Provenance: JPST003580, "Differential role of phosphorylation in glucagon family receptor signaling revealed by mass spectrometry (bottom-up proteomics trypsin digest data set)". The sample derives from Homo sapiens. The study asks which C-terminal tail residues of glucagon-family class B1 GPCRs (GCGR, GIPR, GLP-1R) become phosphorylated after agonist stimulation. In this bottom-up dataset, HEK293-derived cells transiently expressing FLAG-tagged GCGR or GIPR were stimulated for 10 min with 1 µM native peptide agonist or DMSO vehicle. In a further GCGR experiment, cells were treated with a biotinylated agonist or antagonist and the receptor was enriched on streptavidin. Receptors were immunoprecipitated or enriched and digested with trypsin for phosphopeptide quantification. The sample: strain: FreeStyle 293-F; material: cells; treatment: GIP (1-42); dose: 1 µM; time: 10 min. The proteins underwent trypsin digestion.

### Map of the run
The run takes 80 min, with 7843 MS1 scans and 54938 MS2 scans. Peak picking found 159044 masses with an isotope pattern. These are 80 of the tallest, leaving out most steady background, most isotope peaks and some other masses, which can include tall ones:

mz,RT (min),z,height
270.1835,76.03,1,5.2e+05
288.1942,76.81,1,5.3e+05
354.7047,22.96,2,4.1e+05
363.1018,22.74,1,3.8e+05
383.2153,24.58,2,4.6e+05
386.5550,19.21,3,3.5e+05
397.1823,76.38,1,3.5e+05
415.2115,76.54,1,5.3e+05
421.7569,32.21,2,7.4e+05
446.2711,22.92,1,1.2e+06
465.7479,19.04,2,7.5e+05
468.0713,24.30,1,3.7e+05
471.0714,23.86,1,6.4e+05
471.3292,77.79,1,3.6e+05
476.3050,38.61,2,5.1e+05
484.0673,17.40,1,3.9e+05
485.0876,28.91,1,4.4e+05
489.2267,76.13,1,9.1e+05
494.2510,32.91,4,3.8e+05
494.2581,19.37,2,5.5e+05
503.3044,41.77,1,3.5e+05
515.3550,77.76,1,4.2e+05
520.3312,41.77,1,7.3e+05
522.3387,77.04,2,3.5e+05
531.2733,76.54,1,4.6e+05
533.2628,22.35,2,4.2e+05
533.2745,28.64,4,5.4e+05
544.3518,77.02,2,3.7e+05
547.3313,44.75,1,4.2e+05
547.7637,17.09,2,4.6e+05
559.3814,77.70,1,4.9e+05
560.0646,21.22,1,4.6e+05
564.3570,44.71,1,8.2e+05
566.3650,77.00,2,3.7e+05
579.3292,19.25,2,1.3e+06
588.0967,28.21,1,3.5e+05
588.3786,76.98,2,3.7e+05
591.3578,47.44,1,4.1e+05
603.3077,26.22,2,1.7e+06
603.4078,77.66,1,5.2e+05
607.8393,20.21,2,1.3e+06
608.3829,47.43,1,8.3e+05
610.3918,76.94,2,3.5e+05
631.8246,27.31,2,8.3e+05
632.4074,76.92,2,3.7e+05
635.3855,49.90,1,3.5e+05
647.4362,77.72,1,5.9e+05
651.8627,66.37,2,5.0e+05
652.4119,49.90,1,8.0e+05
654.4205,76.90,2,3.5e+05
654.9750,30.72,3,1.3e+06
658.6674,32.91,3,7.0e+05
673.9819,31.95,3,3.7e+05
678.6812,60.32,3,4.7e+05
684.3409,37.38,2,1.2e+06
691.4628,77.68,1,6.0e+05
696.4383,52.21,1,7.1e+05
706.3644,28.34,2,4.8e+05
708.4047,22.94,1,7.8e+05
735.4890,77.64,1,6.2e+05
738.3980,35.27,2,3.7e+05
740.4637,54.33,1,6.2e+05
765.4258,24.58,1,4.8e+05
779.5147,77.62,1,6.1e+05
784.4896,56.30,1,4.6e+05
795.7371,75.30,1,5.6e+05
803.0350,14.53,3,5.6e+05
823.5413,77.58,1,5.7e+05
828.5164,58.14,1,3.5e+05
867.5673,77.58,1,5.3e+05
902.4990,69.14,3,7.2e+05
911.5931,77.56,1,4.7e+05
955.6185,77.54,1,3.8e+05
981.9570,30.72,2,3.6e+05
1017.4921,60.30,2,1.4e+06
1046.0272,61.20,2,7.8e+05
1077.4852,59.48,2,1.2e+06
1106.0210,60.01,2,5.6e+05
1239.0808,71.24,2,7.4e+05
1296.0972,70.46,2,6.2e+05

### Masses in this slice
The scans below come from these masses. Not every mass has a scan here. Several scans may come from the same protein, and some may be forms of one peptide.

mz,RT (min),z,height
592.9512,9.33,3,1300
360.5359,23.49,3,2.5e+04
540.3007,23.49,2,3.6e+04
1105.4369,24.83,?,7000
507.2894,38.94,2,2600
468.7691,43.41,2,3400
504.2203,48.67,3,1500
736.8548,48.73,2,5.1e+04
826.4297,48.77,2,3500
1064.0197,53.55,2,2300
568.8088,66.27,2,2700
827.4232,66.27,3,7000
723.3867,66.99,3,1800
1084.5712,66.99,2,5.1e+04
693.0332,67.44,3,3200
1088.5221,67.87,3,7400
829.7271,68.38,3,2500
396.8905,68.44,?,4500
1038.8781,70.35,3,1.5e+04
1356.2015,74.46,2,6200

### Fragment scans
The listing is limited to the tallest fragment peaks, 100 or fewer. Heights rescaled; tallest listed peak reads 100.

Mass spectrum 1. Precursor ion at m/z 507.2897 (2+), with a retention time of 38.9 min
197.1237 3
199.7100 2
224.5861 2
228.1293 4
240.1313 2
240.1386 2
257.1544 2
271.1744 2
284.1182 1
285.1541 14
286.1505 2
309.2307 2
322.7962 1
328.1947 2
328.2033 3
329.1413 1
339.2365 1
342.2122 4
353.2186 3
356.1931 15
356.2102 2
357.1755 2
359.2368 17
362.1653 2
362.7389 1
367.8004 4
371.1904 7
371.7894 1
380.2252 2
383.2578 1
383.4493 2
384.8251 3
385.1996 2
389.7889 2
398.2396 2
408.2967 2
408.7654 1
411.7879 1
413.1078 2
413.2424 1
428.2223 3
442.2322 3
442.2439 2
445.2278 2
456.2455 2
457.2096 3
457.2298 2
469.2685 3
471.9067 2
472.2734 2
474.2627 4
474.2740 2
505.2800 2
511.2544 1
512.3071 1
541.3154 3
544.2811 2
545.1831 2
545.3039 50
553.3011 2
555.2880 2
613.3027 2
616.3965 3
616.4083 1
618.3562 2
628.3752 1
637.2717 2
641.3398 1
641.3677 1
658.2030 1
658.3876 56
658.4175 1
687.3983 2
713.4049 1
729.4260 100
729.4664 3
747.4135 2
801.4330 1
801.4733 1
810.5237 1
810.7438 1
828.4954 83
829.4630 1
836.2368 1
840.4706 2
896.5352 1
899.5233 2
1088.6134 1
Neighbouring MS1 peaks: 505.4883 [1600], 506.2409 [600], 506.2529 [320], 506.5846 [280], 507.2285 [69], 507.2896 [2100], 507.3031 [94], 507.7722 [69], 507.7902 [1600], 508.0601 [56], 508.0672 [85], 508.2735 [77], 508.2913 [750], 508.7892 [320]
Fragment ions: 271.17 is y2-NH3+, 285.15 is b3+, 328.19 is a4+, 342.21 is y3-NH3+, 356.19 is b4+, 356.21 is y7-H2O++, 359.24 is y3+, 371.19 is int AIAD, 469.27 is b5+, 474.26 is y4+, 545.30 is y5+, 641.37 is y6-NH3+, 658.39 is y6+, 729.43 is y7+, 828.50 is y8+, 899.52 is y9+
Potential peptides:
1) [Carbamidomethyl]-GAVAIADAIR, 0.85

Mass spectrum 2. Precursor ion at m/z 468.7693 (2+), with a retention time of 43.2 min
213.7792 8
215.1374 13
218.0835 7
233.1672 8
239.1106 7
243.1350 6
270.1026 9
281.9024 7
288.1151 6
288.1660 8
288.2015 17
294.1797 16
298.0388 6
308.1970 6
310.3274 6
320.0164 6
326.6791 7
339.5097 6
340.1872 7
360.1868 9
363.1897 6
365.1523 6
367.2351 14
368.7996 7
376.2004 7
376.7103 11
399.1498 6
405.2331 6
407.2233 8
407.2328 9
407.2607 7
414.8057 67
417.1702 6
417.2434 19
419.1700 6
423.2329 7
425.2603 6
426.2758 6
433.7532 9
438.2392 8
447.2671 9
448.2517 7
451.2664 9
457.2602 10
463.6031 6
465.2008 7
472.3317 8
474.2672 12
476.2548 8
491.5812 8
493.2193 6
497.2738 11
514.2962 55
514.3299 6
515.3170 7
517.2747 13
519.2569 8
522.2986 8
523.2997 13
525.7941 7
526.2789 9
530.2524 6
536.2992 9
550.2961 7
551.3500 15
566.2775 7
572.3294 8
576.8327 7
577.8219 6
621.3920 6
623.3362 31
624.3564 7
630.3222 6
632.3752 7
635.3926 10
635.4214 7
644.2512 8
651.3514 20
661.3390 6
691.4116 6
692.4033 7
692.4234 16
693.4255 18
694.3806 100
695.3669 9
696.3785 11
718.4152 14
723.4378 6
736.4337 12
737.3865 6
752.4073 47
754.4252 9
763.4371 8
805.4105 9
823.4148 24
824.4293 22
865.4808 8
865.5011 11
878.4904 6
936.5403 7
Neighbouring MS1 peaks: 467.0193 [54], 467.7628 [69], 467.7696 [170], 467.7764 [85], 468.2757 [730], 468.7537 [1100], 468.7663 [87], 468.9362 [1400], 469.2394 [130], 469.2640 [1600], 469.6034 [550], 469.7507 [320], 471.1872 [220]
Fragment ions: 288.20 is y2+, 376.71 is y6++, 417.24 is y3+, 423.23 is b4+, 497.27 is y4-NH3+, 514.30 is y4+, 651.35 is y5+, 752.41 is y6+, 865.48 is y7+
Potential peptides:
1) AITHPEIR, 0.99

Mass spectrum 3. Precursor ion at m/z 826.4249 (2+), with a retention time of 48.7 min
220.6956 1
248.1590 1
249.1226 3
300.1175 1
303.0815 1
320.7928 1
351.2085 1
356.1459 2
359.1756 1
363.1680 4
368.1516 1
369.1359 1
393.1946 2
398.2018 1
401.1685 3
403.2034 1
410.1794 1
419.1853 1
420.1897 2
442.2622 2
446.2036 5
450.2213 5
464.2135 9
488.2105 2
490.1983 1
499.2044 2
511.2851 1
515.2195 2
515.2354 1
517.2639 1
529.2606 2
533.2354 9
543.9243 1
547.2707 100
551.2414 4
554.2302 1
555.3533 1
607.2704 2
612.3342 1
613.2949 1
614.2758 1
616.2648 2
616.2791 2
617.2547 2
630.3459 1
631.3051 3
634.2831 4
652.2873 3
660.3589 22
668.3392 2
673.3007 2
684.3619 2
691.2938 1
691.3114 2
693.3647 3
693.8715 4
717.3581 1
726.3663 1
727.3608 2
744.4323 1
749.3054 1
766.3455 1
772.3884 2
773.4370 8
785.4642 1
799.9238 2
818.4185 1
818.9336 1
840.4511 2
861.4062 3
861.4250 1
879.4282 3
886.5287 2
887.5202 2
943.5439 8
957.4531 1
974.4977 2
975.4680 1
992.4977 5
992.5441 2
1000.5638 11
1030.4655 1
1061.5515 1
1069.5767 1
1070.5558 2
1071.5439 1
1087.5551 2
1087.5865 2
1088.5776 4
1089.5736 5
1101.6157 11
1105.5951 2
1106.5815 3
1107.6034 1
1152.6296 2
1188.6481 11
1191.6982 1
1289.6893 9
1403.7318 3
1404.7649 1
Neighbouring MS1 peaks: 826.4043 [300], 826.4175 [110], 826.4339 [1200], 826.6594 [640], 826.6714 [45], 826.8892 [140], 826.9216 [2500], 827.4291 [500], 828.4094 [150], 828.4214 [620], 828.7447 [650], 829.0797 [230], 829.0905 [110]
Fragment ions: 248.16 is y2+, 249.12 is b2+, 300.12 is int PSD, 363.17 is b3+, 401.17 is int PSDT, 446.20 is b4-H2O+, 450.22 is y4+, 464.21 is b4+, 529.26 is y5-H2O+, 533.24 is b5-H2O+, 547.27 is y5+, 551.24 is b5+, 634.28 is b6-H2O+, 652.29 is b6+, 660.36 is y6+, 691.31 is b7-H2O+, 693.36 is y14-H2O++, 693.87 is y14-NH3++, 749.31 is b8-NH3+, 766.35 is b8+, 773.44 is y7+, 861.41 is b9-H2O+, 879.43 is b9+, 886.53 is y8+, 943.54 is y9+, 974.50 is b10-H2O+, 975.47 is b10-NH3+, 992.50 is b10+, 1000.56 is y10+, 1087.59 is b11-H2O+, 1088.58 is b11-NH3+, 1089.57 is b11-NH3+ M+1, 1101.62 is y11+, 1105.60 is b11+, 1188.65 is y12+, 1289.69 is b13+, 1403.73 is y14+
Potential peptides:
1) TFNTSTGGLLLPSDTK, 0.99

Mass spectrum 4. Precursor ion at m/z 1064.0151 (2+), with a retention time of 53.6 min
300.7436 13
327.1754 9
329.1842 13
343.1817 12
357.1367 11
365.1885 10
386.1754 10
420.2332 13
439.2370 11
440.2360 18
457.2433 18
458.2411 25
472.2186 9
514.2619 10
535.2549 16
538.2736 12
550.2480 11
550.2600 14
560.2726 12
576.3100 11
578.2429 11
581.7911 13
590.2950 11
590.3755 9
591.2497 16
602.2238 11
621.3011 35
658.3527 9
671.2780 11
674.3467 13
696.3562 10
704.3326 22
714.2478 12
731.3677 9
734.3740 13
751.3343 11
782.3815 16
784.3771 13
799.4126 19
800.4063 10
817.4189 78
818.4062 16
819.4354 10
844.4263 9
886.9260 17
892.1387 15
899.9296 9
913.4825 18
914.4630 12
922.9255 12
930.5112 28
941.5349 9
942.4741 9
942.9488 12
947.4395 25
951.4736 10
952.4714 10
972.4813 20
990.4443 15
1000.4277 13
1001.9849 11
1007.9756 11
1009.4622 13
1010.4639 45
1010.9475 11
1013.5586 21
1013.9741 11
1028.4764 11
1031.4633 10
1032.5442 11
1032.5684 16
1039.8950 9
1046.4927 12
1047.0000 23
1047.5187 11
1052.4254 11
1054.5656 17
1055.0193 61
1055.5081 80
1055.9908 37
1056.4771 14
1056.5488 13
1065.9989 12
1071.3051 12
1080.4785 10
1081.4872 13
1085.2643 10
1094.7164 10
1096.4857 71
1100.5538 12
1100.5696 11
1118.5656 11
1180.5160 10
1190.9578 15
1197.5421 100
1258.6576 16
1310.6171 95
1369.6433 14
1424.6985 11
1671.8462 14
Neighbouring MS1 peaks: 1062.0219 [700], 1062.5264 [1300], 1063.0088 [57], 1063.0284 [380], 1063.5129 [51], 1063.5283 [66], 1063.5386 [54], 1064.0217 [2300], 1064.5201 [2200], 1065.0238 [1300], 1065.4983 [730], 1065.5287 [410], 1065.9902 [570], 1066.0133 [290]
Fragment ions: 550.25 is b5+, 799.41 is y7-H2O+, 817.42 is y7+, 818.41 is b15-H2O++, 913.48 is y8-NH3+, 930.51 is y8+, 1009.46 is b9+, 1055.02 is parent-H2O++, 1055.51 is parent-NH3++, 1100.57 is y10-H2O+, 1118.57 is y10+, 1180.52 is b11-NH3+, 1197.54 is b11+, 1310.62 is b12+
Potential peptides:
1) AYVDTTDSRTSLTIENANR, 0.60

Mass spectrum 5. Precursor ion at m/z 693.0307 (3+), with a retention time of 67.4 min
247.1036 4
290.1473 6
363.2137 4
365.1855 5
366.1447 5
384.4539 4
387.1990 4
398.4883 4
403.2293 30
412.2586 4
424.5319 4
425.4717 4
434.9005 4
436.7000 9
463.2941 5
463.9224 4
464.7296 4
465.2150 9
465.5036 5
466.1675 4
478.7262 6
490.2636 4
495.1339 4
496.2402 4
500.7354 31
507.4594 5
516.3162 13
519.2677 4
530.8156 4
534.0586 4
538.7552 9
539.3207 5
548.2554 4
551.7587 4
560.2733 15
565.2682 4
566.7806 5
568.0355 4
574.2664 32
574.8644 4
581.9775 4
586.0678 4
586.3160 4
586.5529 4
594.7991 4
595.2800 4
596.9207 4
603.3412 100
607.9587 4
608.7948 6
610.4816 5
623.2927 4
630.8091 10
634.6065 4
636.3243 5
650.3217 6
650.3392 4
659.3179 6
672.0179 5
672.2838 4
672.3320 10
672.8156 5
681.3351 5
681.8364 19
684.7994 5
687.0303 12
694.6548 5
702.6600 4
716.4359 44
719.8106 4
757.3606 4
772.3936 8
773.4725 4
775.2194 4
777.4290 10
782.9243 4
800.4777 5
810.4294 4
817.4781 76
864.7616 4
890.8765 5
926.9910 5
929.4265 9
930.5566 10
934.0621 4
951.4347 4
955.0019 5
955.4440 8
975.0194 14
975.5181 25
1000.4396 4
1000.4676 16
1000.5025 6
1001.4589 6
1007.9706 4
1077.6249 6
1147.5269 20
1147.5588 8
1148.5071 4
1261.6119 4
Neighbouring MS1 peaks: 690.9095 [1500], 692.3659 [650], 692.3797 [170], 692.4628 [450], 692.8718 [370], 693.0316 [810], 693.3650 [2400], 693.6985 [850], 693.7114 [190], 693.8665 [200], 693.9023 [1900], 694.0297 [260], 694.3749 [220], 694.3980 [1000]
Fragment ions: 290.15 is y2+, 387.20 is b4+, 403.23 is y3+, 436.70 is b8++, 465.22 is b9++, 500.74 is b10++, 516.32 is y4+, 530.82 is y9-NH3++, 539.32 is y9++, 565.27 is b11-H2O++, 574.27 is b11++, 586.32 is y5-NH3+, 603.34 is y5+, 630.81 is b12++, 672.33 is b13-H2O++, 681.34 is b13++, 687.03 is parent-H2O+++, 716.44 is y6+, 772.39 is b15-H2O++, 810.43 is y14++, 817.48 is y7+, 929.43 is b9+, 930.56 is y8+, 955.00 is y17++, 1000.47 is b10+, 1077.62 is y9+, 1147.53 is b11+
Potential peptides:
1) APFAAH[Carbamidomethyl]GYGAFLTLSILDR, 0.65

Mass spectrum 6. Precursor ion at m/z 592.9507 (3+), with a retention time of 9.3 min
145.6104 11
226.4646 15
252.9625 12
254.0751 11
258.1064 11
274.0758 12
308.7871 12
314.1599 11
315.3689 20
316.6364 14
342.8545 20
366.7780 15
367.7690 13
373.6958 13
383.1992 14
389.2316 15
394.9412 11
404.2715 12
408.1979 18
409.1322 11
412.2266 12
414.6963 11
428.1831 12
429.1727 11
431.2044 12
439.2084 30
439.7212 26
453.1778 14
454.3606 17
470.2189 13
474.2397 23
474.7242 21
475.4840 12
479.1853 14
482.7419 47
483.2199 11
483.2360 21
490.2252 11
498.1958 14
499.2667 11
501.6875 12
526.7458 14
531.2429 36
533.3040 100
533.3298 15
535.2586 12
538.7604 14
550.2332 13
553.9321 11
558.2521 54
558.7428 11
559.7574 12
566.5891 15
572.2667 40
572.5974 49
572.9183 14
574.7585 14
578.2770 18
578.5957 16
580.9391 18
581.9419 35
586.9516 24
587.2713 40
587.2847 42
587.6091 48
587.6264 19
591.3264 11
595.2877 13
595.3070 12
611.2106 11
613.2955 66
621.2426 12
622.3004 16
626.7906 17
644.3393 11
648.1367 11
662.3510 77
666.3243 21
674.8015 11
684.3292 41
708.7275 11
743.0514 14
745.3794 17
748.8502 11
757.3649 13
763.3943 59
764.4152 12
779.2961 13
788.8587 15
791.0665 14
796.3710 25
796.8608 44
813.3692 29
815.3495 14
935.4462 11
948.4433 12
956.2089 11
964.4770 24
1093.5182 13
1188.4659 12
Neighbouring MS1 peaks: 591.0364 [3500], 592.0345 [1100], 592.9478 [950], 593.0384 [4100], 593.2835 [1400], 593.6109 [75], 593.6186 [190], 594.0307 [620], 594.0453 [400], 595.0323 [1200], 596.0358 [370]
Fragment ions: 412.23 is b3+, 482.74 is y8++, 531.24 is y14+++, 533.30 is y4+, 558.25 is b10++, 586.95 is parent-H2O+++, 587.27 is parent-NH3+++, 587.28 is parent-H2O+++ M+1, 587.61 is parent-NH3+++ M+1, 595.29 is b5-H2O+, 613.30 is b5+, 644.34 is y5-H2O+, 662.35 is y5+, 666.32 is b6-H2O+, 674.80 is y12-NH3++, 684.33 is b6+, 745.38 is y6-H2O+, 763.39 is y6+, 796.37 is y14++, 813.37 is b7+, 964.48 is y8+, 1093.52 is y9+
Potential peptides:
1) [Carbamidomethyl]-KPENSAESNTEETKR, 0.80
2) K[Carbamidomethyl]PENSAESNTEETKR, 0.05
The site of the modification is ambiguous.

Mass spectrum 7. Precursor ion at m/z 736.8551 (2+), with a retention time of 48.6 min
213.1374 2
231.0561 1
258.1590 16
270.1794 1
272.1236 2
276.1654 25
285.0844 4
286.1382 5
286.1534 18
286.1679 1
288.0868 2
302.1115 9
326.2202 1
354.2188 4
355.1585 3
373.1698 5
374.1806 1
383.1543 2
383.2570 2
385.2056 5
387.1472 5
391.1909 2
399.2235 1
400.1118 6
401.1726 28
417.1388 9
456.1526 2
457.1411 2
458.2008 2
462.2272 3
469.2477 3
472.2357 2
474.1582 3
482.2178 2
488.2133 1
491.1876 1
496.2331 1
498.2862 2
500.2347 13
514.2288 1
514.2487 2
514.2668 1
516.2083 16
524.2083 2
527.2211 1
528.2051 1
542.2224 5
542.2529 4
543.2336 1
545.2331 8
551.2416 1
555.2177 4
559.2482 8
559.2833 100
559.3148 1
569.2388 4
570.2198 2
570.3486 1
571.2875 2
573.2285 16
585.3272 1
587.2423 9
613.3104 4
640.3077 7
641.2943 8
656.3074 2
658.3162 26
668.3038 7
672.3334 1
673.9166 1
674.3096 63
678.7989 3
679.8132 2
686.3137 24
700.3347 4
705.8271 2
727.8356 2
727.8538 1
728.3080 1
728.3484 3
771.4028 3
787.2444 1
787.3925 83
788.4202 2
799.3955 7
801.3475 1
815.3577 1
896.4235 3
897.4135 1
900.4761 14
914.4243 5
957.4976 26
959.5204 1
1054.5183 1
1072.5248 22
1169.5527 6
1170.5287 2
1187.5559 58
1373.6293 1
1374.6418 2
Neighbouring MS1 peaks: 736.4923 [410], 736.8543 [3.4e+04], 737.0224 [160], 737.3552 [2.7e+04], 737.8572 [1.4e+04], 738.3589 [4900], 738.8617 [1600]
Fragment ions: 258.16 is a2+, 276.17 is y2+, 286.14 is int DGI, 286.15 is b2+, 302.11 is int WD, 391.19 is y3+, 399.22 is int DGII, 417.14 is int WDD, 462.23 is y4+, 474.16 is int WDDG, 488.21 is a4+, 516.21 is b4+, 542.25 is y5-NH3+, 545.23 is a5+, 555.22 is b5-H2O+, 559.28 is y5+, 573.23 is b5+, 658.32 is a6+, 668.30 is b6-H2O+, 674.31 is y6+, 678.80 is y12-NH3++, 686.31 is b6+, 727.85 is parent-H2O++, 771.40 is a7+, 787.39 is y7+, 799.40 is b7+, 900.48 is y8+, 914.42 is b8+, 957.50 is y9+, 1054.52 is y10-H2O+, 1072.52 is y10+, 1170.53 is y11-NH3+, 1187.56 is y11+, 1373.63 is y12+, 1374.64 is y12+ M+1
Potential peptides:
1) VWDDGIIDPADTR, 0.99

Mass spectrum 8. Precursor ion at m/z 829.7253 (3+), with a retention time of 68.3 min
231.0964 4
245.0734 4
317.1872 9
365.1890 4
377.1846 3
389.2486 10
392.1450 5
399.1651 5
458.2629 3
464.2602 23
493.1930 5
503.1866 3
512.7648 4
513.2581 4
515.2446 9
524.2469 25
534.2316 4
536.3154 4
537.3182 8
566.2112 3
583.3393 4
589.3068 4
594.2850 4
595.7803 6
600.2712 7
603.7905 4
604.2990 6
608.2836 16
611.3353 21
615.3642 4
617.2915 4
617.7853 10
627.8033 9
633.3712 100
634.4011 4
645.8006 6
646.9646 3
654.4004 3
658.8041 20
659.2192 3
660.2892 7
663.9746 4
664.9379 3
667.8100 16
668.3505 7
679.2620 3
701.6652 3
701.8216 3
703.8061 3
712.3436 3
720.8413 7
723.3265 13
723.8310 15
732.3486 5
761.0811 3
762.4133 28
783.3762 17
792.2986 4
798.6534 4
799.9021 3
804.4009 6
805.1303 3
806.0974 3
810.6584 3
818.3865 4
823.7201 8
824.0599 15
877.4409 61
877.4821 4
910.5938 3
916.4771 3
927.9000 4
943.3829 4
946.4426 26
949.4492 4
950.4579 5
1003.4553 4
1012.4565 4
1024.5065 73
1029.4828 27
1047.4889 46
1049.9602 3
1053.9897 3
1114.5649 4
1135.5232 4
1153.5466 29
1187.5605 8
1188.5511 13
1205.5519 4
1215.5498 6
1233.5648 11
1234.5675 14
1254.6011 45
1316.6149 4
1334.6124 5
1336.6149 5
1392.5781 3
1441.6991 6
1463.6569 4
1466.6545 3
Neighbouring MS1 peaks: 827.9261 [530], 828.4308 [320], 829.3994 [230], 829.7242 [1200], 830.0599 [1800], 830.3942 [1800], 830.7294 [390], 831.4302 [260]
Fragment ions: 231.10 is int TE, 317.19 is y5++, 365.19 is b3+, 389.25 is y3+, 392.15 is int EFD, 464.26 is b4+, 493.19 is int TEFD, 515.24 is b9-H2O++, 524.25 is b9++, 536.32 is y4+, 608.28 is b10-H2O++, 611.34 is b5+, 615.36 is y5-H2O+, 617.29 is b10++, 627.80 is y10++, 633.37 is y5+, 658.80 is b11-H2O++, 667.81 is b11++, 668.35 is b6+, 720.84 is y11++, 723.33 is b12-H2O++, 723.83 is b12-H2O++ M+1, 762.41 is y6+, 783.38 is b7+, 823.72 is parent-H2O+++, 824.06 is parent-H2O+++ M+1, 877.44 is y7+, 927.90 is b15++, 946.44 is b8+, 1003.46 is y16-H2O++, 1012.46 is y16++, 1024.51 is y8+, 1029.48 is b9-H2O+, 1047.49 is b9+, 1049.96 is b17++, 1153.55 is y9+, 1215.55 is b10-H2O+, 1233.56 is b10+, 1234.57 is b10+ M+1, 1254.60 is y10+, 1316.61 is b11-H2O+, 1334.61 is b11+, 1463.66 is b12+
Potential peptides:
1) HNIVFGDYTWTEFDEPFLTR, 0.99

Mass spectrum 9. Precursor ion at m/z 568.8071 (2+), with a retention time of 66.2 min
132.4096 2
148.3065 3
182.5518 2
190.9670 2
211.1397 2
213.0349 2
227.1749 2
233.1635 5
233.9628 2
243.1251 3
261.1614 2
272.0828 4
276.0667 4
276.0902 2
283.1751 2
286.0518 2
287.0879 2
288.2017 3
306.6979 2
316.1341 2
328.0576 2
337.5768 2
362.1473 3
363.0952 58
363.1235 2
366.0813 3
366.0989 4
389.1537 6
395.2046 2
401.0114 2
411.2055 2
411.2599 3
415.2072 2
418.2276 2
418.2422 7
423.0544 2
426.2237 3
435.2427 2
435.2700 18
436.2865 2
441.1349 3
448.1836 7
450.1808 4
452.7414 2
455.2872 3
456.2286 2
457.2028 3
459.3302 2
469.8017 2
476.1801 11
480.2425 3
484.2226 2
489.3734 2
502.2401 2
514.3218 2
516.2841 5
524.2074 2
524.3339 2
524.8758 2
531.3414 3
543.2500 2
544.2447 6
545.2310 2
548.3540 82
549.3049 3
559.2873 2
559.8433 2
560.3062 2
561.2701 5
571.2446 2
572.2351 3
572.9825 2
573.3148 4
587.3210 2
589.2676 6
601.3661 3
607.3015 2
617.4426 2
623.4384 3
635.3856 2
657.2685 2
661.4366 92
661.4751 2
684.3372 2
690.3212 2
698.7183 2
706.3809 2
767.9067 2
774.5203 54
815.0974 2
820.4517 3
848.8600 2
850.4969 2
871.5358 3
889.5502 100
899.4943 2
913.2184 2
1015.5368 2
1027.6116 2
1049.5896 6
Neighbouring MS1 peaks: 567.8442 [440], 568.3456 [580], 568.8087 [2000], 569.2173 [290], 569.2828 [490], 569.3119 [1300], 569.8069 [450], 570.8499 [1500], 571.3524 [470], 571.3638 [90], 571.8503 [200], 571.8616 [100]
Fragment ions: 227.17 is int LL, 233.16 is int LF-CO, 261.16 is int LF, 276.07 is int C[Carbamidomethyl]D, 288.20 is y2+, 363.10 is b3+, 418.24 is y3-NH3+, 435.27 is y3+, 448.18 is a4+, 455.29 is int DLLL, 476.18 is b4+, 516.28 is y8-H2O++, 548.35 is y4+, 561.27 is a5+, 589.27 is b5+, 661.44 is y5+, 684.34 is b6-H2O+, 774.52 is y6+, 871.54 is y7-H2O+, 889.55 is y7+
Potential peptides:
1) SC[Carbamidomethyl]DLLLFLR, 0.99

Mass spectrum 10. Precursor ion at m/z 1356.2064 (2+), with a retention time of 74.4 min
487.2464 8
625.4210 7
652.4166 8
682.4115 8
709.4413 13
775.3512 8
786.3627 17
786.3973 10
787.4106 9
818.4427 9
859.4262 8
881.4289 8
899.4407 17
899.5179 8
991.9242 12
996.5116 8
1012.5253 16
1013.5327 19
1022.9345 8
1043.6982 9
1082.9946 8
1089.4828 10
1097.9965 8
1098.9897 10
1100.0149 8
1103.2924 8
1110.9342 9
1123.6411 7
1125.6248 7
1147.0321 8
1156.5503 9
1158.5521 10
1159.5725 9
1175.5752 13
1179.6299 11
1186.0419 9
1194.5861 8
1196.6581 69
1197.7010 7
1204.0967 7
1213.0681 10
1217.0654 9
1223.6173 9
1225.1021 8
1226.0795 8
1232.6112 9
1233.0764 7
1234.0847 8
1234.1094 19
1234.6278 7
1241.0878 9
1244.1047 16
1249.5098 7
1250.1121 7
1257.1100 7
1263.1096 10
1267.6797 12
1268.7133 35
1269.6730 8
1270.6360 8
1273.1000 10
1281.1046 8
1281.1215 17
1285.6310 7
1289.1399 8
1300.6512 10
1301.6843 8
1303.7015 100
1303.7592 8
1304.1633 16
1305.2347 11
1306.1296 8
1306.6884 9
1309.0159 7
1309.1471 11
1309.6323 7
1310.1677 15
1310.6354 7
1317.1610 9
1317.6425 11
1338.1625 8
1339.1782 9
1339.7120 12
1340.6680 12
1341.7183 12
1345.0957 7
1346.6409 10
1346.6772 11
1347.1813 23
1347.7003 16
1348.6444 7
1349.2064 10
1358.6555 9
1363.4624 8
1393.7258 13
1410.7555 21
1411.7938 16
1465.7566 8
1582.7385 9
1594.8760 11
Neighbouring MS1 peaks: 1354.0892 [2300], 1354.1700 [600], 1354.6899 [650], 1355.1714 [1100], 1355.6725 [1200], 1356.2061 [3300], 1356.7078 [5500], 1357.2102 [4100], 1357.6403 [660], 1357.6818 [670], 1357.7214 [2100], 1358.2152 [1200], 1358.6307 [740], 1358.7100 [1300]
Fragment ions: no assignments
Potential peptides: unknown

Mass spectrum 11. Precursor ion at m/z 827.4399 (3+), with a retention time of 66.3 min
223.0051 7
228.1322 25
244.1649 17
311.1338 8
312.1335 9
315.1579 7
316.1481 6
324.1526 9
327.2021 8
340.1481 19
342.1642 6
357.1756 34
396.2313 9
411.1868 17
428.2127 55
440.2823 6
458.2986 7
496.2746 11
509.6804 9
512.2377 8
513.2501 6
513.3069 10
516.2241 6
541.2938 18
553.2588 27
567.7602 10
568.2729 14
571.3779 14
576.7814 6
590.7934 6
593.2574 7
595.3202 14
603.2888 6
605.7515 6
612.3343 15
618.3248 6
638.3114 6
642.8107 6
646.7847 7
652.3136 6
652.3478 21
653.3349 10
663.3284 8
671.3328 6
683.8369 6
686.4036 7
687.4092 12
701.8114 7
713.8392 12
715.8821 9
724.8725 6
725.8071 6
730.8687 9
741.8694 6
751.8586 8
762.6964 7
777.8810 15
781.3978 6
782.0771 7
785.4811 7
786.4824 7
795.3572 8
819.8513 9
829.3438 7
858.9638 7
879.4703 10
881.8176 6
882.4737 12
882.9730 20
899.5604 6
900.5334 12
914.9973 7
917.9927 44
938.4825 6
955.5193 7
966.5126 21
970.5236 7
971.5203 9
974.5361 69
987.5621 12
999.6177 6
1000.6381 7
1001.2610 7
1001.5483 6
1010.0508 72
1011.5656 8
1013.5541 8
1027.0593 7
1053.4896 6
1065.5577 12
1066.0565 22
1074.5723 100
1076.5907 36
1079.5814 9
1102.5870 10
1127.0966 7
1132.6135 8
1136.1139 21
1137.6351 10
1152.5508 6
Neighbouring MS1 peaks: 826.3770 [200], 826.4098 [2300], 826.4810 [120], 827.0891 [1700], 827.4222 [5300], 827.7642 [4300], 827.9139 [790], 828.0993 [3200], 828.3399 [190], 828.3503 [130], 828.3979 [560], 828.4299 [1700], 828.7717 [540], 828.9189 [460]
Fragment ions: 228.13 is b2+, 244.16 is y2+, 340.15 is b3-NH3+, 357.18 is b3+, 411.19 is b4-NH3+, 428.21 is b4+, 440.28 is y4-H2O+, 458.30 is y4+, 541.29 is b5+, 571.38 is y5+, 595.32 is b6-NH3+, 612.33 is b6+, 686.40 is y6+, 785.48 is y7+, 786.48 is y7+ M+1, 970.52 is y17++, 1027.06 is y18++, 1127.10 is y20++
Potential peptides:
1) NLEALALDLM[Carbamidomethyl]EPEQAVDLTLPK, 0.25
2) NLEALALDLMEPE[Carbamidomethyl]QAVDLTLPK, 0.05
The site of the modification is ambiguous.

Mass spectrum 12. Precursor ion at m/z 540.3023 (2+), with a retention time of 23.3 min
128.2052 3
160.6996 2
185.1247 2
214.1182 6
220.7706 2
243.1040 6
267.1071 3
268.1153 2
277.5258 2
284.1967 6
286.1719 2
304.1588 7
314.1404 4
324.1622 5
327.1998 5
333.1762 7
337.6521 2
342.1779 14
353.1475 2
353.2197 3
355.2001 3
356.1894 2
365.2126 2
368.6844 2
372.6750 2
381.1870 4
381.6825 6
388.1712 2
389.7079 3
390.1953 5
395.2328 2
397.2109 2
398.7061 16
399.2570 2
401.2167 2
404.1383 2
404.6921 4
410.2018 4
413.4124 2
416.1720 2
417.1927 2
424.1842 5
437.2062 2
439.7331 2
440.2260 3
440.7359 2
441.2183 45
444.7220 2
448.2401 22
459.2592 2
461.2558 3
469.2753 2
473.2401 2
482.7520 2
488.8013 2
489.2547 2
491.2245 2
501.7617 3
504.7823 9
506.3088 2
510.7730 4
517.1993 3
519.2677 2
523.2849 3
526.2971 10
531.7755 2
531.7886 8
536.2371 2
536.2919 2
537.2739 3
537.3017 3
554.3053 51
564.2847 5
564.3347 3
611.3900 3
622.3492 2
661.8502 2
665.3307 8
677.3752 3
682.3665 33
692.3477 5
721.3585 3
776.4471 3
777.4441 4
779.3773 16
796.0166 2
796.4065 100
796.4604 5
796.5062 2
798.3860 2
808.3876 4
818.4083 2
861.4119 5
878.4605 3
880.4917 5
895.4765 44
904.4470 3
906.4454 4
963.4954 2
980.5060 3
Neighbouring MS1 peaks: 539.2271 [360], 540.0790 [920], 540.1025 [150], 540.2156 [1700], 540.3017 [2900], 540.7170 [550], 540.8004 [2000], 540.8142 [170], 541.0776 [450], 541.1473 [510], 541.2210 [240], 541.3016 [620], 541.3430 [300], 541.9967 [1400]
Fragment ions: 214.12 is int VN, 267.11 is int HE, 284.20 is b3+, 304.16 is y2+, 327.20 is int LVN, 333.18 is y5-NH3++, 342.18 is int VNQ, 356.19 is int NQL, 390.20 is y6-NH3++, 398.71 is y6++, 439.73 is y7-NH3++, 441.22 is y3+, 448.24 is y7++, 504.78 is y8++, 526.30 is b5+, 531.79 is parent-NH3++, 536.29 is y4-H2O+, 537.27 is y4-NH3+, 554.31 is y4+, 622.35 is b6-NH3+, 665.33 is y5-NH3+, 682.37 is y5+, 776.45 is b7+, 779.38 is y6-NH3+, 796.41 is y6+, 895.48 is y7+
Potential peptides:
1) ALVNQLHER, 0.99

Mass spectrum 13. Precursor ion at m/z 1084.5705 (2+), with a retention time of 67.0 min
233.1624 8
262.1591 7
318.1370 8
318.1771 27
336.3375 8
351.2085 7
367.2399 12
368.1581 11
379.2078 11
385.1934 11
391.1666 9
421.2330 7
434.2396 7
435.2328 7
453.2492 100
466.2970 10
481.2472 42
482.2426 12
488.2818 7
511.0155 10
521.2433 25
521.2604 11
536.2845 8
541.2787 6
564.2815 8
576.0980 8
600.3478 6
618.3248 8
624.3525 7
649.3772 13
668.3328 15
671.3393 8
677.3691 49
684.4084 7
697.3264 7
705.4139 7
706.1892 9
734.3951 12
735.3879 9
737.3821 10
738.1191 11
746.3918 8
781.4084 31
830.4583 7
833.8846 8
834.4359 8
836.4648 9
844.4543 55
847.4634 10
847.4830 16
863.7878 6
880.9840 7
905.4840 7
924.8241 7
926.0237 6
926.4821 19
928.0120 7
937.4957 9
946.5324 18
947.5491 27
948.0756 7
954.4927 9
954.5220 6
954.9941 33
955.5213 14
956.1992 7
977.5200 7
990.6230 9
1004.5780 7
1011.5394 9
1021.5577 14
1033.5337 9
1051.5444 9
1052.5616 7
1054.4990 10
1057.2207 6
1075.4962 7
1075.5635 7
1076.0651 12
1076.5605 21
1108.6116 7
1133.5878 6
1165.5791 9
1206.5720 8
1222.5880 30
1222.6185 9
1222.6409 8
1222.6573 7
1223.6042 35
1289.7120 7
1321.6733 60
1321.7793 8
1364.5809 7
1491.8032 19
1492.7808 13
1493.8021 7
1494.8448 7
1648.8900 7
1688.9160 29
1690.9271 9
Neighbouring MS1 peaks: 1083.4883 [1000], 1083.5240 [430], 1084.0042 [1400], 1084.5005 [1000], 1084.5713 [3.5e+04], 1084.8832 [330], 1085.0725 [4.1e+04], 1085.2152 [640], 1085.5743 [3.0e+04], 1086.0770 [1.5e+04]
Fragment ions: 233.16 is a2+, 318.18 is b3+, 368.16 is int FGY, 453.25 is a4+, 481.25 is b4+, 521.26 is y5+, 668.33 is y6+, 677.37 is b6+, 734.40 is b7+, 737.38 is y15-H2O++, 746.39 is y15++, 781.41 is y7+, 844.45 is y17++, 847.46 is b8+, 937.50 is y9+, 946.53 is b9+, 954.49 is y19++, 1033.53 is y10-H2O+, 1051.54 is y10+, 1075.56 is parent-H2O++, 1076.07 is parent-NH3++, 1076.56 is parent-NH3++ M+1, 1165.58 is y11+, 1222.62 is y12+, 1321.67 is y13+, 1491.80 is y15+
Potential peptides:
1) IFGYPVGIVGNNGVLFSESAK, 0.99

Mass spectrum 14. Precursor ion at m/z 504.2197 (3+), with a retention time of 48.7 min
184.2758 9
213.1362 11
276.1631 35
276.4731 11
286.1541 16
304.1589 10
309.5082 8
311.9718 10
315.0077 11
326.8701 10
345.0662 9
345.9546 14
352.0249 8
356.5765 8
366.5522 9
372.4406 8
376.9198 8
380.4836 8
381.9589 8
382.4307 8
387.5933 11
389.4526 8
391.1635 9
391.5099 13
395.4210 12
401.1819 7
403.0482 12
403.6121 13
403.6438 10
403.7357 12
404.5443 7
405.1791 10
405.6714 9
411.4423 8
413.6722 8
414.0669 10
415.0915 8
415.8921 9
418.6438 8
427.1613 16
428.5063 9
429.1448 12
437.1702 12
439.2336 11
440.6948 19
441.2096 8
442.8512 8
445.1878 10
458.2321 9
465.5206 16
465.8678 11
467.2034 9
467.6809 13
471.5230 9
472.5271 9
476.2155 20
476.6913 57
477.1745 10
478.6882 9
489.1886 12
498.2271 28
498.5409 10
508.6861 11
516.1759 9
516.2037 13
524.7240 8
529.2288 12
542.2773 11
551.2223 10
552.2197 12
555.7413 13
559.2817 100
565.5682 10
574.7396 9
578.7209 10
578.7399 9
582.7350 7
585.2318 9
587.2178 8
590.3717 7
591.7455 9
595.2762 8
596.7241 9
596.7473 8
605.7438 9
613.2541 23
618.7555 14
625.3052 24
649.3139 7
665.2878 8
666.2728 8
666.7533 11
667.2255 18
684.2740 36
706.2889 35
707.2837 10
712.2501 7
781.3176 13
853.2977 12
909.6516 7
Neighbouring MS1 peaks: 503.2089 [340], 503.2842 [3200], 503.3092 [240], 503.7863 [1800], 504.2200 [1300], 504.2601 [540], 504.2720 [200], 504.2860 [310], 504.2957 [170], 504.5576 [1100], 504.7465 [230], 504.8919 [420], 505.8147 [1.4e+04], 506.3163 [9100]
Compared with scan 7, this peptide measures about 37.94 Da heavier. Recurring here: scan 7's b2+, b4+, y2+ and y5+. Moved by the same mass: that scan's y6+ to 712.25.
Fragment ions: 276.16 is y2+, 286.15 is b2+, 401.18 is b3+, 437.17 is int GIID[Cation:Ca], 498.23 is y9++, 498.54 is parent-NH3+++, 516.20 is b4+, 555.74 is y10++, 559.28 is y5+, 613.25 is y11++, 706.29 is y12++, 712.25 is y6+
Potential peptides:
1) VWDDGIIDPADTR + a calcium ion in place of two protons (+37.947 Da) (site open), 0.90

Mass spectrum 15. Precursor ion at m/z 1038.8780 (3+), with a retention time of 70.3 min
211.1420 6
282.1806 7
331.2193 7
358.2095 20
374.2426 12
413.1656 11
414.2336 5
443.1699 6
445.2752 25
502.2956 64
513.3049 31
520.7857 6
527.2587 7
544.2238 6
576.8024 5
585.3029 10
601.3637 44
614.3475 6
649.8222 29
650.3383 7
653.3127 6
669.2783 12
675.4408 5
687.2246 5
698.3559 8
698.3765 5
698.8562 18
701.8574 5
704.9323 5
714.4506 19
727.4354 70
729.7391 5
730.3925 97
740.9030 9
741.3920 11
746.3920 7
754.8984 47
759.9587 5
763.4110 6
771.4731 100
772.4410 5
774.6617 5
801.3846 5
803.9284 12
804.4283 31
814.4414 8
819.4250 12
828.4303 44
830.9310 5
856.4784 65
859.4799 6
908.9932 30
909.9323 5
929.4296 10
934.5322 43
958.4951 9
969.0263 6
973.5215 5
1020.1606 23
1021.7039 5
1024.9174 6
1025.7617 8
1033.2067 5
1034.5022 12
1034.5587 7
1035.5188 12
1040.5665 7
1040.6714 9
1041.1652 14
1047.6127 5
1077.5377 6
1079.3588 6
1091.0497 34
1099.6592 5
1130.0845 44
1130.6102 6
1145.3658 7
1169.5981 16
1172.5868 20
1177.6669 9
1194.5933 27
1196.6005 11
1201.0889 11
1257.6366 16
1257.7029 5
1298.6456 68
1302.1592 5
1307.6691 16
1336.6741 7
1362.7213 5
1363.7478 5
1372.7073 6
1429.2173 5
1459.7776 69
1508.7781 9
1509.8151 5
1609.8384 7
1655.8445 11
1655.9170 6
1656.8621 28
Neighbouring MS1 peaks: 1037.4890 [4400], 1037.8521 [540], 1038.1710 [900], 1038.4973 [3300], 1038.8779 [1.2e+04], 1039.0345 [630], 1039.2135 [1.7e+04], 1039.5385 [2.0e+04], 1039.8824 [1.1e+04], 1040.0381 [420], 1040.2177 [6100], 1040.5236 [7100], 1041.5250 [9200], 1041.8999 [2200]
Fragment ions: 211.14 is int PL, 282.18 is b2-NH3+, 358.21 is int PLF, 374.24 is y3+, 413.17 is int PADE, 414.23 is b3+, 445.28 is y4+, 502.30 is y5+, 513.30 is b4+, 520.79 is b9++, 576.80 is b10-NH3++, 585.30 is b10++, 601.36 is y6+, 614.35 is b5+, 649.82 is b11++, 653.31 is int PSEEPL, 698.36 is b12++, 714.45 is y7+, 727.44 is b6+, 730.39 is y14++, 746.39 is b13-NH3++, 754.90 is b13++, 771.47 is y8+, 803.93 is y15++, 819.43 is b14-H2O++, 828.43 is b14++, 856.48 is b7+, 908.99 is y17++, 934.53 is y9+, 973.52 is y18++, 1033.21 is parent-NH3+++, 1034.50 is b18++, 1040.57 is b9+, 1047.61 is y10+, 1091.05 is b19++, 1130.08 is y21++, 1169.60 is b10+, 1172.59 is b20++, 1194.59 is y22++, 1201.09 is b21++, 1257.64 is b22++, 1298.65 is b11+, 1362.72 is y13+, 1459.78 is y14+, 1508.78 is b13+, 1655.84 is b14+
Potential peptides:
1) K[Carbamidomethyl]LDVTIEPSEEPLFPADELYGIVGANLK, 0.40
2) KLD[Carbamidomethyl]VTIEPSEEPLFPADELYGIVGANLK, 0.25
3) [Carbamidomethyl]-KLDVTIEPSEEPLFPADELYGIVGANLK, 0.10
The site of the modification is ambiguous.

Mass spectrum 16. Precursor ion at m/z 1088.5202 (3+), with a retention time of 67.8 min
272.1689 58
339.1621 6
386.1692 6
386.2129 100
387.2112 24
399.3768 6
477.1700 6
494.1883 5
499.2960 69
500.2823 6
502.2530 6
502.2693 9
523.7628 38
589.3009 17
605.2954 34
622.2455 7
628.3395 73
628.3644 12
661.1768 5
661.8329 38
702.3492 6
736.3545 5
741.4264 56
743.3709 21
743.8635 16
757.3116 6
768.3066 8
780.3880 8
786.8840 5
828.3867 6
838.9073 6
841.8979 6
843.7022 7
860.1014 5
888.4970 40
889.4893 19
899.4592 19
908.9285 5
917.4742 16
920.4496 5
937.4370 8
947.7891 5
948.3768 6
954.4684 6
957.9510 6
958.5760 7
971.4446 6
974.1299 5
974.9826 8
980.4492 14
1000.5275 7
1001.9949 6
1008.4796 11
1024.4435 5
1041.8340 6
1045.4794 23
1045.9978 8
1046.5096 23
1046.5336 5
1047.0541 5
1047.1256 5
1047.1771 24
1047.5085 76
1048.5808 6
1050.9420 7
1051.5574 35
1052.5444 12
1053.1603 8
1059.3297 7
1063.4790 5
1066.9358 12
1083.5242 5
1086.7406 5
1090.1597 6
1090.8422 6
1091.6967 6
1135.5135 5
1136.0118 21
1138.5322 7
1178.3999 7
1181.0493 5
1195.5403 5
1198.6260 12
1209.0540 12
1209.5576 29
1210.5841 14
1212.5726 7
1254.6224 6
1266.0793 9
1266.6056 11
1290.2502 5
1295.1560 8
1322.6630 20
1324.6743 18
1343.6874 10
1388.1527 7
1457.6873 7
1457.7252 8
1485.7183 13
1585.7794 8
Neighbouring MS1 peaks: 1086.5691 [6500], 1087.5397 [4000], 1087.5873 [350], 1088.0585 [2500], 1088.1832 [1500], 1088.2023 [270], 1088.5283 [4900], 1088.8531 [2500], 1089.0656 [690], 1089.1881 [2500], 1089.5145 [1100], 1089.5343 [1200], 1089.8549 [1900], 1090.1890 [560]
Fragment ions: 908.93 is y17++, 937.44 is y9+, 1210.58 is y22++, 1388.15 is y25++
Potential peptides:
1) NLC[Carbamidomethyl]TLELFSVNRKDSGDYTITAE[Carbamidomethyl]NSSGSK, 0.20
2) LTVSQGNTSVQQDKSDESDSSLSEVHRSSR, 0.20
3) NLC[Carbamidomethyl]TLELFSVNRKDSGD[Carbamidomethyl]YTITAENSSGSK, 0.05
4) NLC[Carbamidomethyl]TLELFSVNRKD[Carbamidomethyl]SGDYTITAENSSGSK, 0.05

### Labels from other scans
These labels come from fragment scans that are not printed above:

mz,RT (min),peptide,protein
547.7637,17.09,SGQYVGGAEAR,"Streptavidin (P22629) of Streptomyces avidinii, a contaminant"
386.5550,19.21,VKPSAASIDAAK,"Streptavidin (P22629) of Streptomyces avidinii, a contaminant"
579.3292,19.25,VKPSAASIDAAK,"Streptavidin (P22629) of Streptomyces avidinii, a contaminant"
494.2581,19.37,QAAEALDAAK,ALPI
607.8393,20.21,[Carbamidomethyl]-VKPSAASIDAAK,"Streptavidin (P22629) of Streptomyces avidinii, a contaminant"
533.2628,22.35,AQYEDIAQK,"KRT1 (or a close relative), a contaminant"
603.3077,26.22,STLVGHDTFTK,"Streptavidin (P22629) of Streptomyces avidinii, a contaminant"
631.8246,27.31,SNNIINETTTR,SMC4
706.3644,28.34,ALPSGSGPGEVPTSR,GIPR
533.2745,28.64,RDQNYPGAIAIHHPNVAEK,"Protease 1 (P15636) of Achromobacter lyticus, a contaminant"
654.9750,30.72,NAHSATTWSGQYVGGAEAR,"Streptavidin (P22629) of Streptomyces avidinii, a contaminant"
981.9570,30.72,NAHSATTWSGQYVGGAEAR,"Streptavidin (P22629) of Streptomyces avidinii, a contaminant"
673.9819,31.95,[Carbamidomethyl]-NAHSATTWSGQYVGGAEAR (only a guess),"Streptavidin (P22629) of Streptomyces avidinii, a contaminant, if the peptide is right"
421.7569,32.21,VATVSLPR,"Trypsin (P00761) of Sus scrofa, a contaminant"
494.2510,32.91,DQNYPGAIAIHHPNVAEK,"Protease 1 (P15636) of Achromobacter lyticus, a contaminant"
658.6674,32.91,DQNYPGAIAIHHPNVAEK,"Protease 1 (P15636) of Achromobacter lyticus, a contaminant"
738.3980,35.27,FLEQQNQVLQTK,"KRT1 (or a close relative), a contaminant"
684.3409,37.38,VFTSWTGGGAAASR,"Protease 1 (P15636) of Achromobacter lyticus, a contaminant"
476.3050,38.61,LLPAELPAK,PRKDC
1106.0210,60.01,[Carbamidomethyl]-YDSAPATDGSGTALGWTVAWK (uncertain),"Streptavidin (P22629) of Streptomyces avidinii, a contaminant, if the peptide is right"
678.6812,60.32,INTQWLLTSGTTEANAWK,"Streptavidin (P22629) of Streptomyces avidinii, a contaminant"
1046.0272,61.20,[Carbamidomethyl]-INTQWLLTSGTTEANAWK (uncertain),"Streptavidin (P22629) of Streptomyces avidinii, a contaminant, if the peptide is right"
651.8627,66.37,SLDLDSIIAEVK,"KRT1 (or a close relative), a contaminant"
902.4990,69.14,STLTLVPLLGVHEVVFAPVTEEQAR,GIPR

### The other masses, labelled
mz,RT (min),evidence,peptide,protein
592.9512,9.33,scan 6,[Carbamidomethyl]-KPENSAESNTEETKR (site uncertain),SAAL1
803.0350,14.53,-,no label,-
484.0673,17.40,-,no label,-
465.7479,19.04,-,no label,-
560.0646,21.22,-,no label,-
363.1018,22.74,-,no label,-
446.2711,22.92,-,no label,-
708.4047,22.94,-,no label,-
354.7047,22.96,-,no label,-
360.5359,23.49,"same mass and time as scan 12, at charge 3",ALVNQLHER,MCCC2
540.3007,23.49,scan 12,ALVNQLHER,MCCC2
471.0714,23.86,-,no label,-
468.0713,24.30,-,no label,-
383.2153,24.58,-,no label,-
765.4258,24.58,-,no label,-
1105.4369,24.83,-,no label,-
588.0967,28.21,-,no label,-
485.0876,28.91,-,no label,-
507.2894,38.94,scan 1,[Carbamidomethyl]-GAVAIADAIR,RANGAP1
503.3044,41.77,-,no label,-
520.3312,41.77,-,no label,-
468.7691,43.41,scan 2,AITHPEIR,DCAKD
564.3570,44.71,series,"likely a PEG-type polymer or detergent, one of a series 44.026 Da apart in neutral mass",-
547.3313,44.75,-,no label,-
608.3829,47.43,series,"likely a PEG-type polymer or detergent, one of a series 44.026 Da apart in neutral mass",-
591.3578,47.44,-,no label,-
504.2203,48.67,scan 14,VWDDGIIDPADTR with a calcium ion in place of two protons (+37.947 Da) (unlocalised),MCCC2
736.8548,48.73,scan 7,VWDDGIIDPADTR,MCCC2
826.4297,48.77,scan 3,TFNTSTGGLLLPSDTK,XRCC6
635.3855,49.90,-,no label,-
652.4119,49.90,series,"likely a PEG-type polymer or detergent, one of a series 44.026 Da apart in neutral mass",-
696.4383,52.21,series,"likely a PEG-type polymer or detergent, one of a series 44.026 Da apart in neutral mass",-
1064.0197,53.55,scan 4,AYVDTTDSRTSLTIENANR (uncertain),"TTN, if the peptide is right"
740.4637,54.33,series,"likely a PEG-type polymer or detergent, one of a series 44.026 Da apart in neutral mass",-
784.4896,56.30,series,"likely a PEG-type polymer or detergent, one of a series 44.026 Da apart in neutral mass",-
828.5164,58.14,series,"likely a PEG-type polymer or detergent, one of a series 44.026 Da apart in neutral mass",-
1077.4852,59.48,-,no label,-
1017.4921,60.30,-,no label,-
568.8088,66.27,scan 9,SC[Carbamidomethyl]DLLLFLR,BRAT1
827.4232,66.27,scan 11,NLEALALDLM[Carbamidomethyl]EPEQAVDLTLPK (only a guess),"XRCC6, if the peptide is right"
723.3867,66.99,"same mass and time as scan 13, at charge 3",IFGYPVGIVGNNGVLFSESAK,MCCC2
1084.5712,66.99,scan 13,IFGYPVGIVGNNGVLFSESAK,MCCC2
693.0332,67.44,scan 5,APFAAH[Carbamidomethyl]GYGAFLTLSILDR (uncertain),"PSMB2, if the peptide is right"
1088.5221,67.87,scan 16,NLC[Carbamidomethyl]TLELFSVNRKDSGDYTITAE[Carbamidomethyl]NSSGSK (only a guess),"TTN, if the peptide is right"
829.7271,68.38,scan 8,HNIVFGDYTWTEFDEPFLTR,TRIP13
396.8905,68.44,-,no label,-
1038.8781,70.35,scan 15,K[Carbamidomethyl]LDVTIEPSEEPLFPADELYGIVGANLK (only a guess),"MCCC2, if the peptide is right"
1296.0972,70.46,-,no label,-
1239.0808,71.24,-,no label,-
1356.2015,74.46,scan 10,no label,-
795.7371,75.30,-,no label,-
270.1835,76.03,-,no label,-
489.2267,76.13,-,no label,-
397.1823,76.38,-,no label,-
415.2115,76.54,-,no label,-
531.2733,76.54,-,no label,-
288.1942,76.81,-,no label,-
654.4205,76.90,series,"likely a PEG-type polymer or detergent, one of a series 44.026 Da apart in neutral mass",-
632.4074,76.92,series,"likely a PEG-type polymer or detergent, one of a series 44.026 Da apart in neutral mass",-
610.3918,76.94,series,"likely a PEG-type polymer or detergent, one of a series 44.026 Da apart in neutral mass",-
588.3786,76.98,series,"likely a PEG-type polymer or detergent, one of a series 44.026 Da apart in neutral mass",-
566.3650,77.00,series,"likely a PEG-type polymer or detergent, one of a series 44.026 Da apart in neutral mass",-
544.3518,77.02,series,"likely a PEG-type polymer or detergent, one of a series 44.026 Da apart in neutral mass",-
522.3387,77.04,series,"likely a PEG-type polymer or detergent, one of a series 44.026 Da apart in neutral mass",-
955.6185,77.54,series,"likely a PEG-type polymer or detergent, one of a series 44.026 Da apart in neutral mass",-
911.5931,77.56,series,"likely a PEG-type polymer or detergent, one of a series 44.026 Da apart in neutral mass",-
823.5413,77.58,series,"likely a PEG-type polymer or detergent, one of a series 44.026 Da apart in neutral mass",-
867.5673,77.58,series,"likely a PEG-type polymer or detergent, one of a series 44.026 Da apart in neutral mass",-
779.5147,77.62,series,"likely a PEG-type polymer or detergent, one of a series 44.026 Da apart in neutral mass",-
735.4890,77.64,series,"likely a PEG-type polymer or detergent, one of a series 44.026 Da apart in neutral mass",-
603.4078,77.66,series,"likely a PEG-type polymer or detergent, one of a series 44.026 Da apart in neutral mass",-
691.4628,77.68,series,"likely a PEG-type polymer or detergent, one of a series 44.026 Da apart in neutral mass",-
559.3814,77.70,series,"likely a PEG-type polymer or detergent, one of a series 44.026 Da apart in neutral mass",-
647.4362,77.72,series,"likely a PEG-type polymer or detergent, one of a series 44.026 Da apart in neutral mass",-
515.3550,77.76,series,"likely a PEG-type polymer or detergent, one of a series 44.026 Da apart in neutral mass",-
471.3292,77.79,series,"likely a PEG-type polymer or detergent, one of a series 44.026 Da apart in neutral mass",-

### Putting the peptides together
- Scans 7, 12, 13 and 14: 3 peptides of Methylcrotonoyl-CoA carboxylase beta chain, mitochondrial (MCCC2, Q9HCC0). These scans cover residues 51-59, 362-382 and 526-538 of its 563 residues. Scan 15 may belong here too.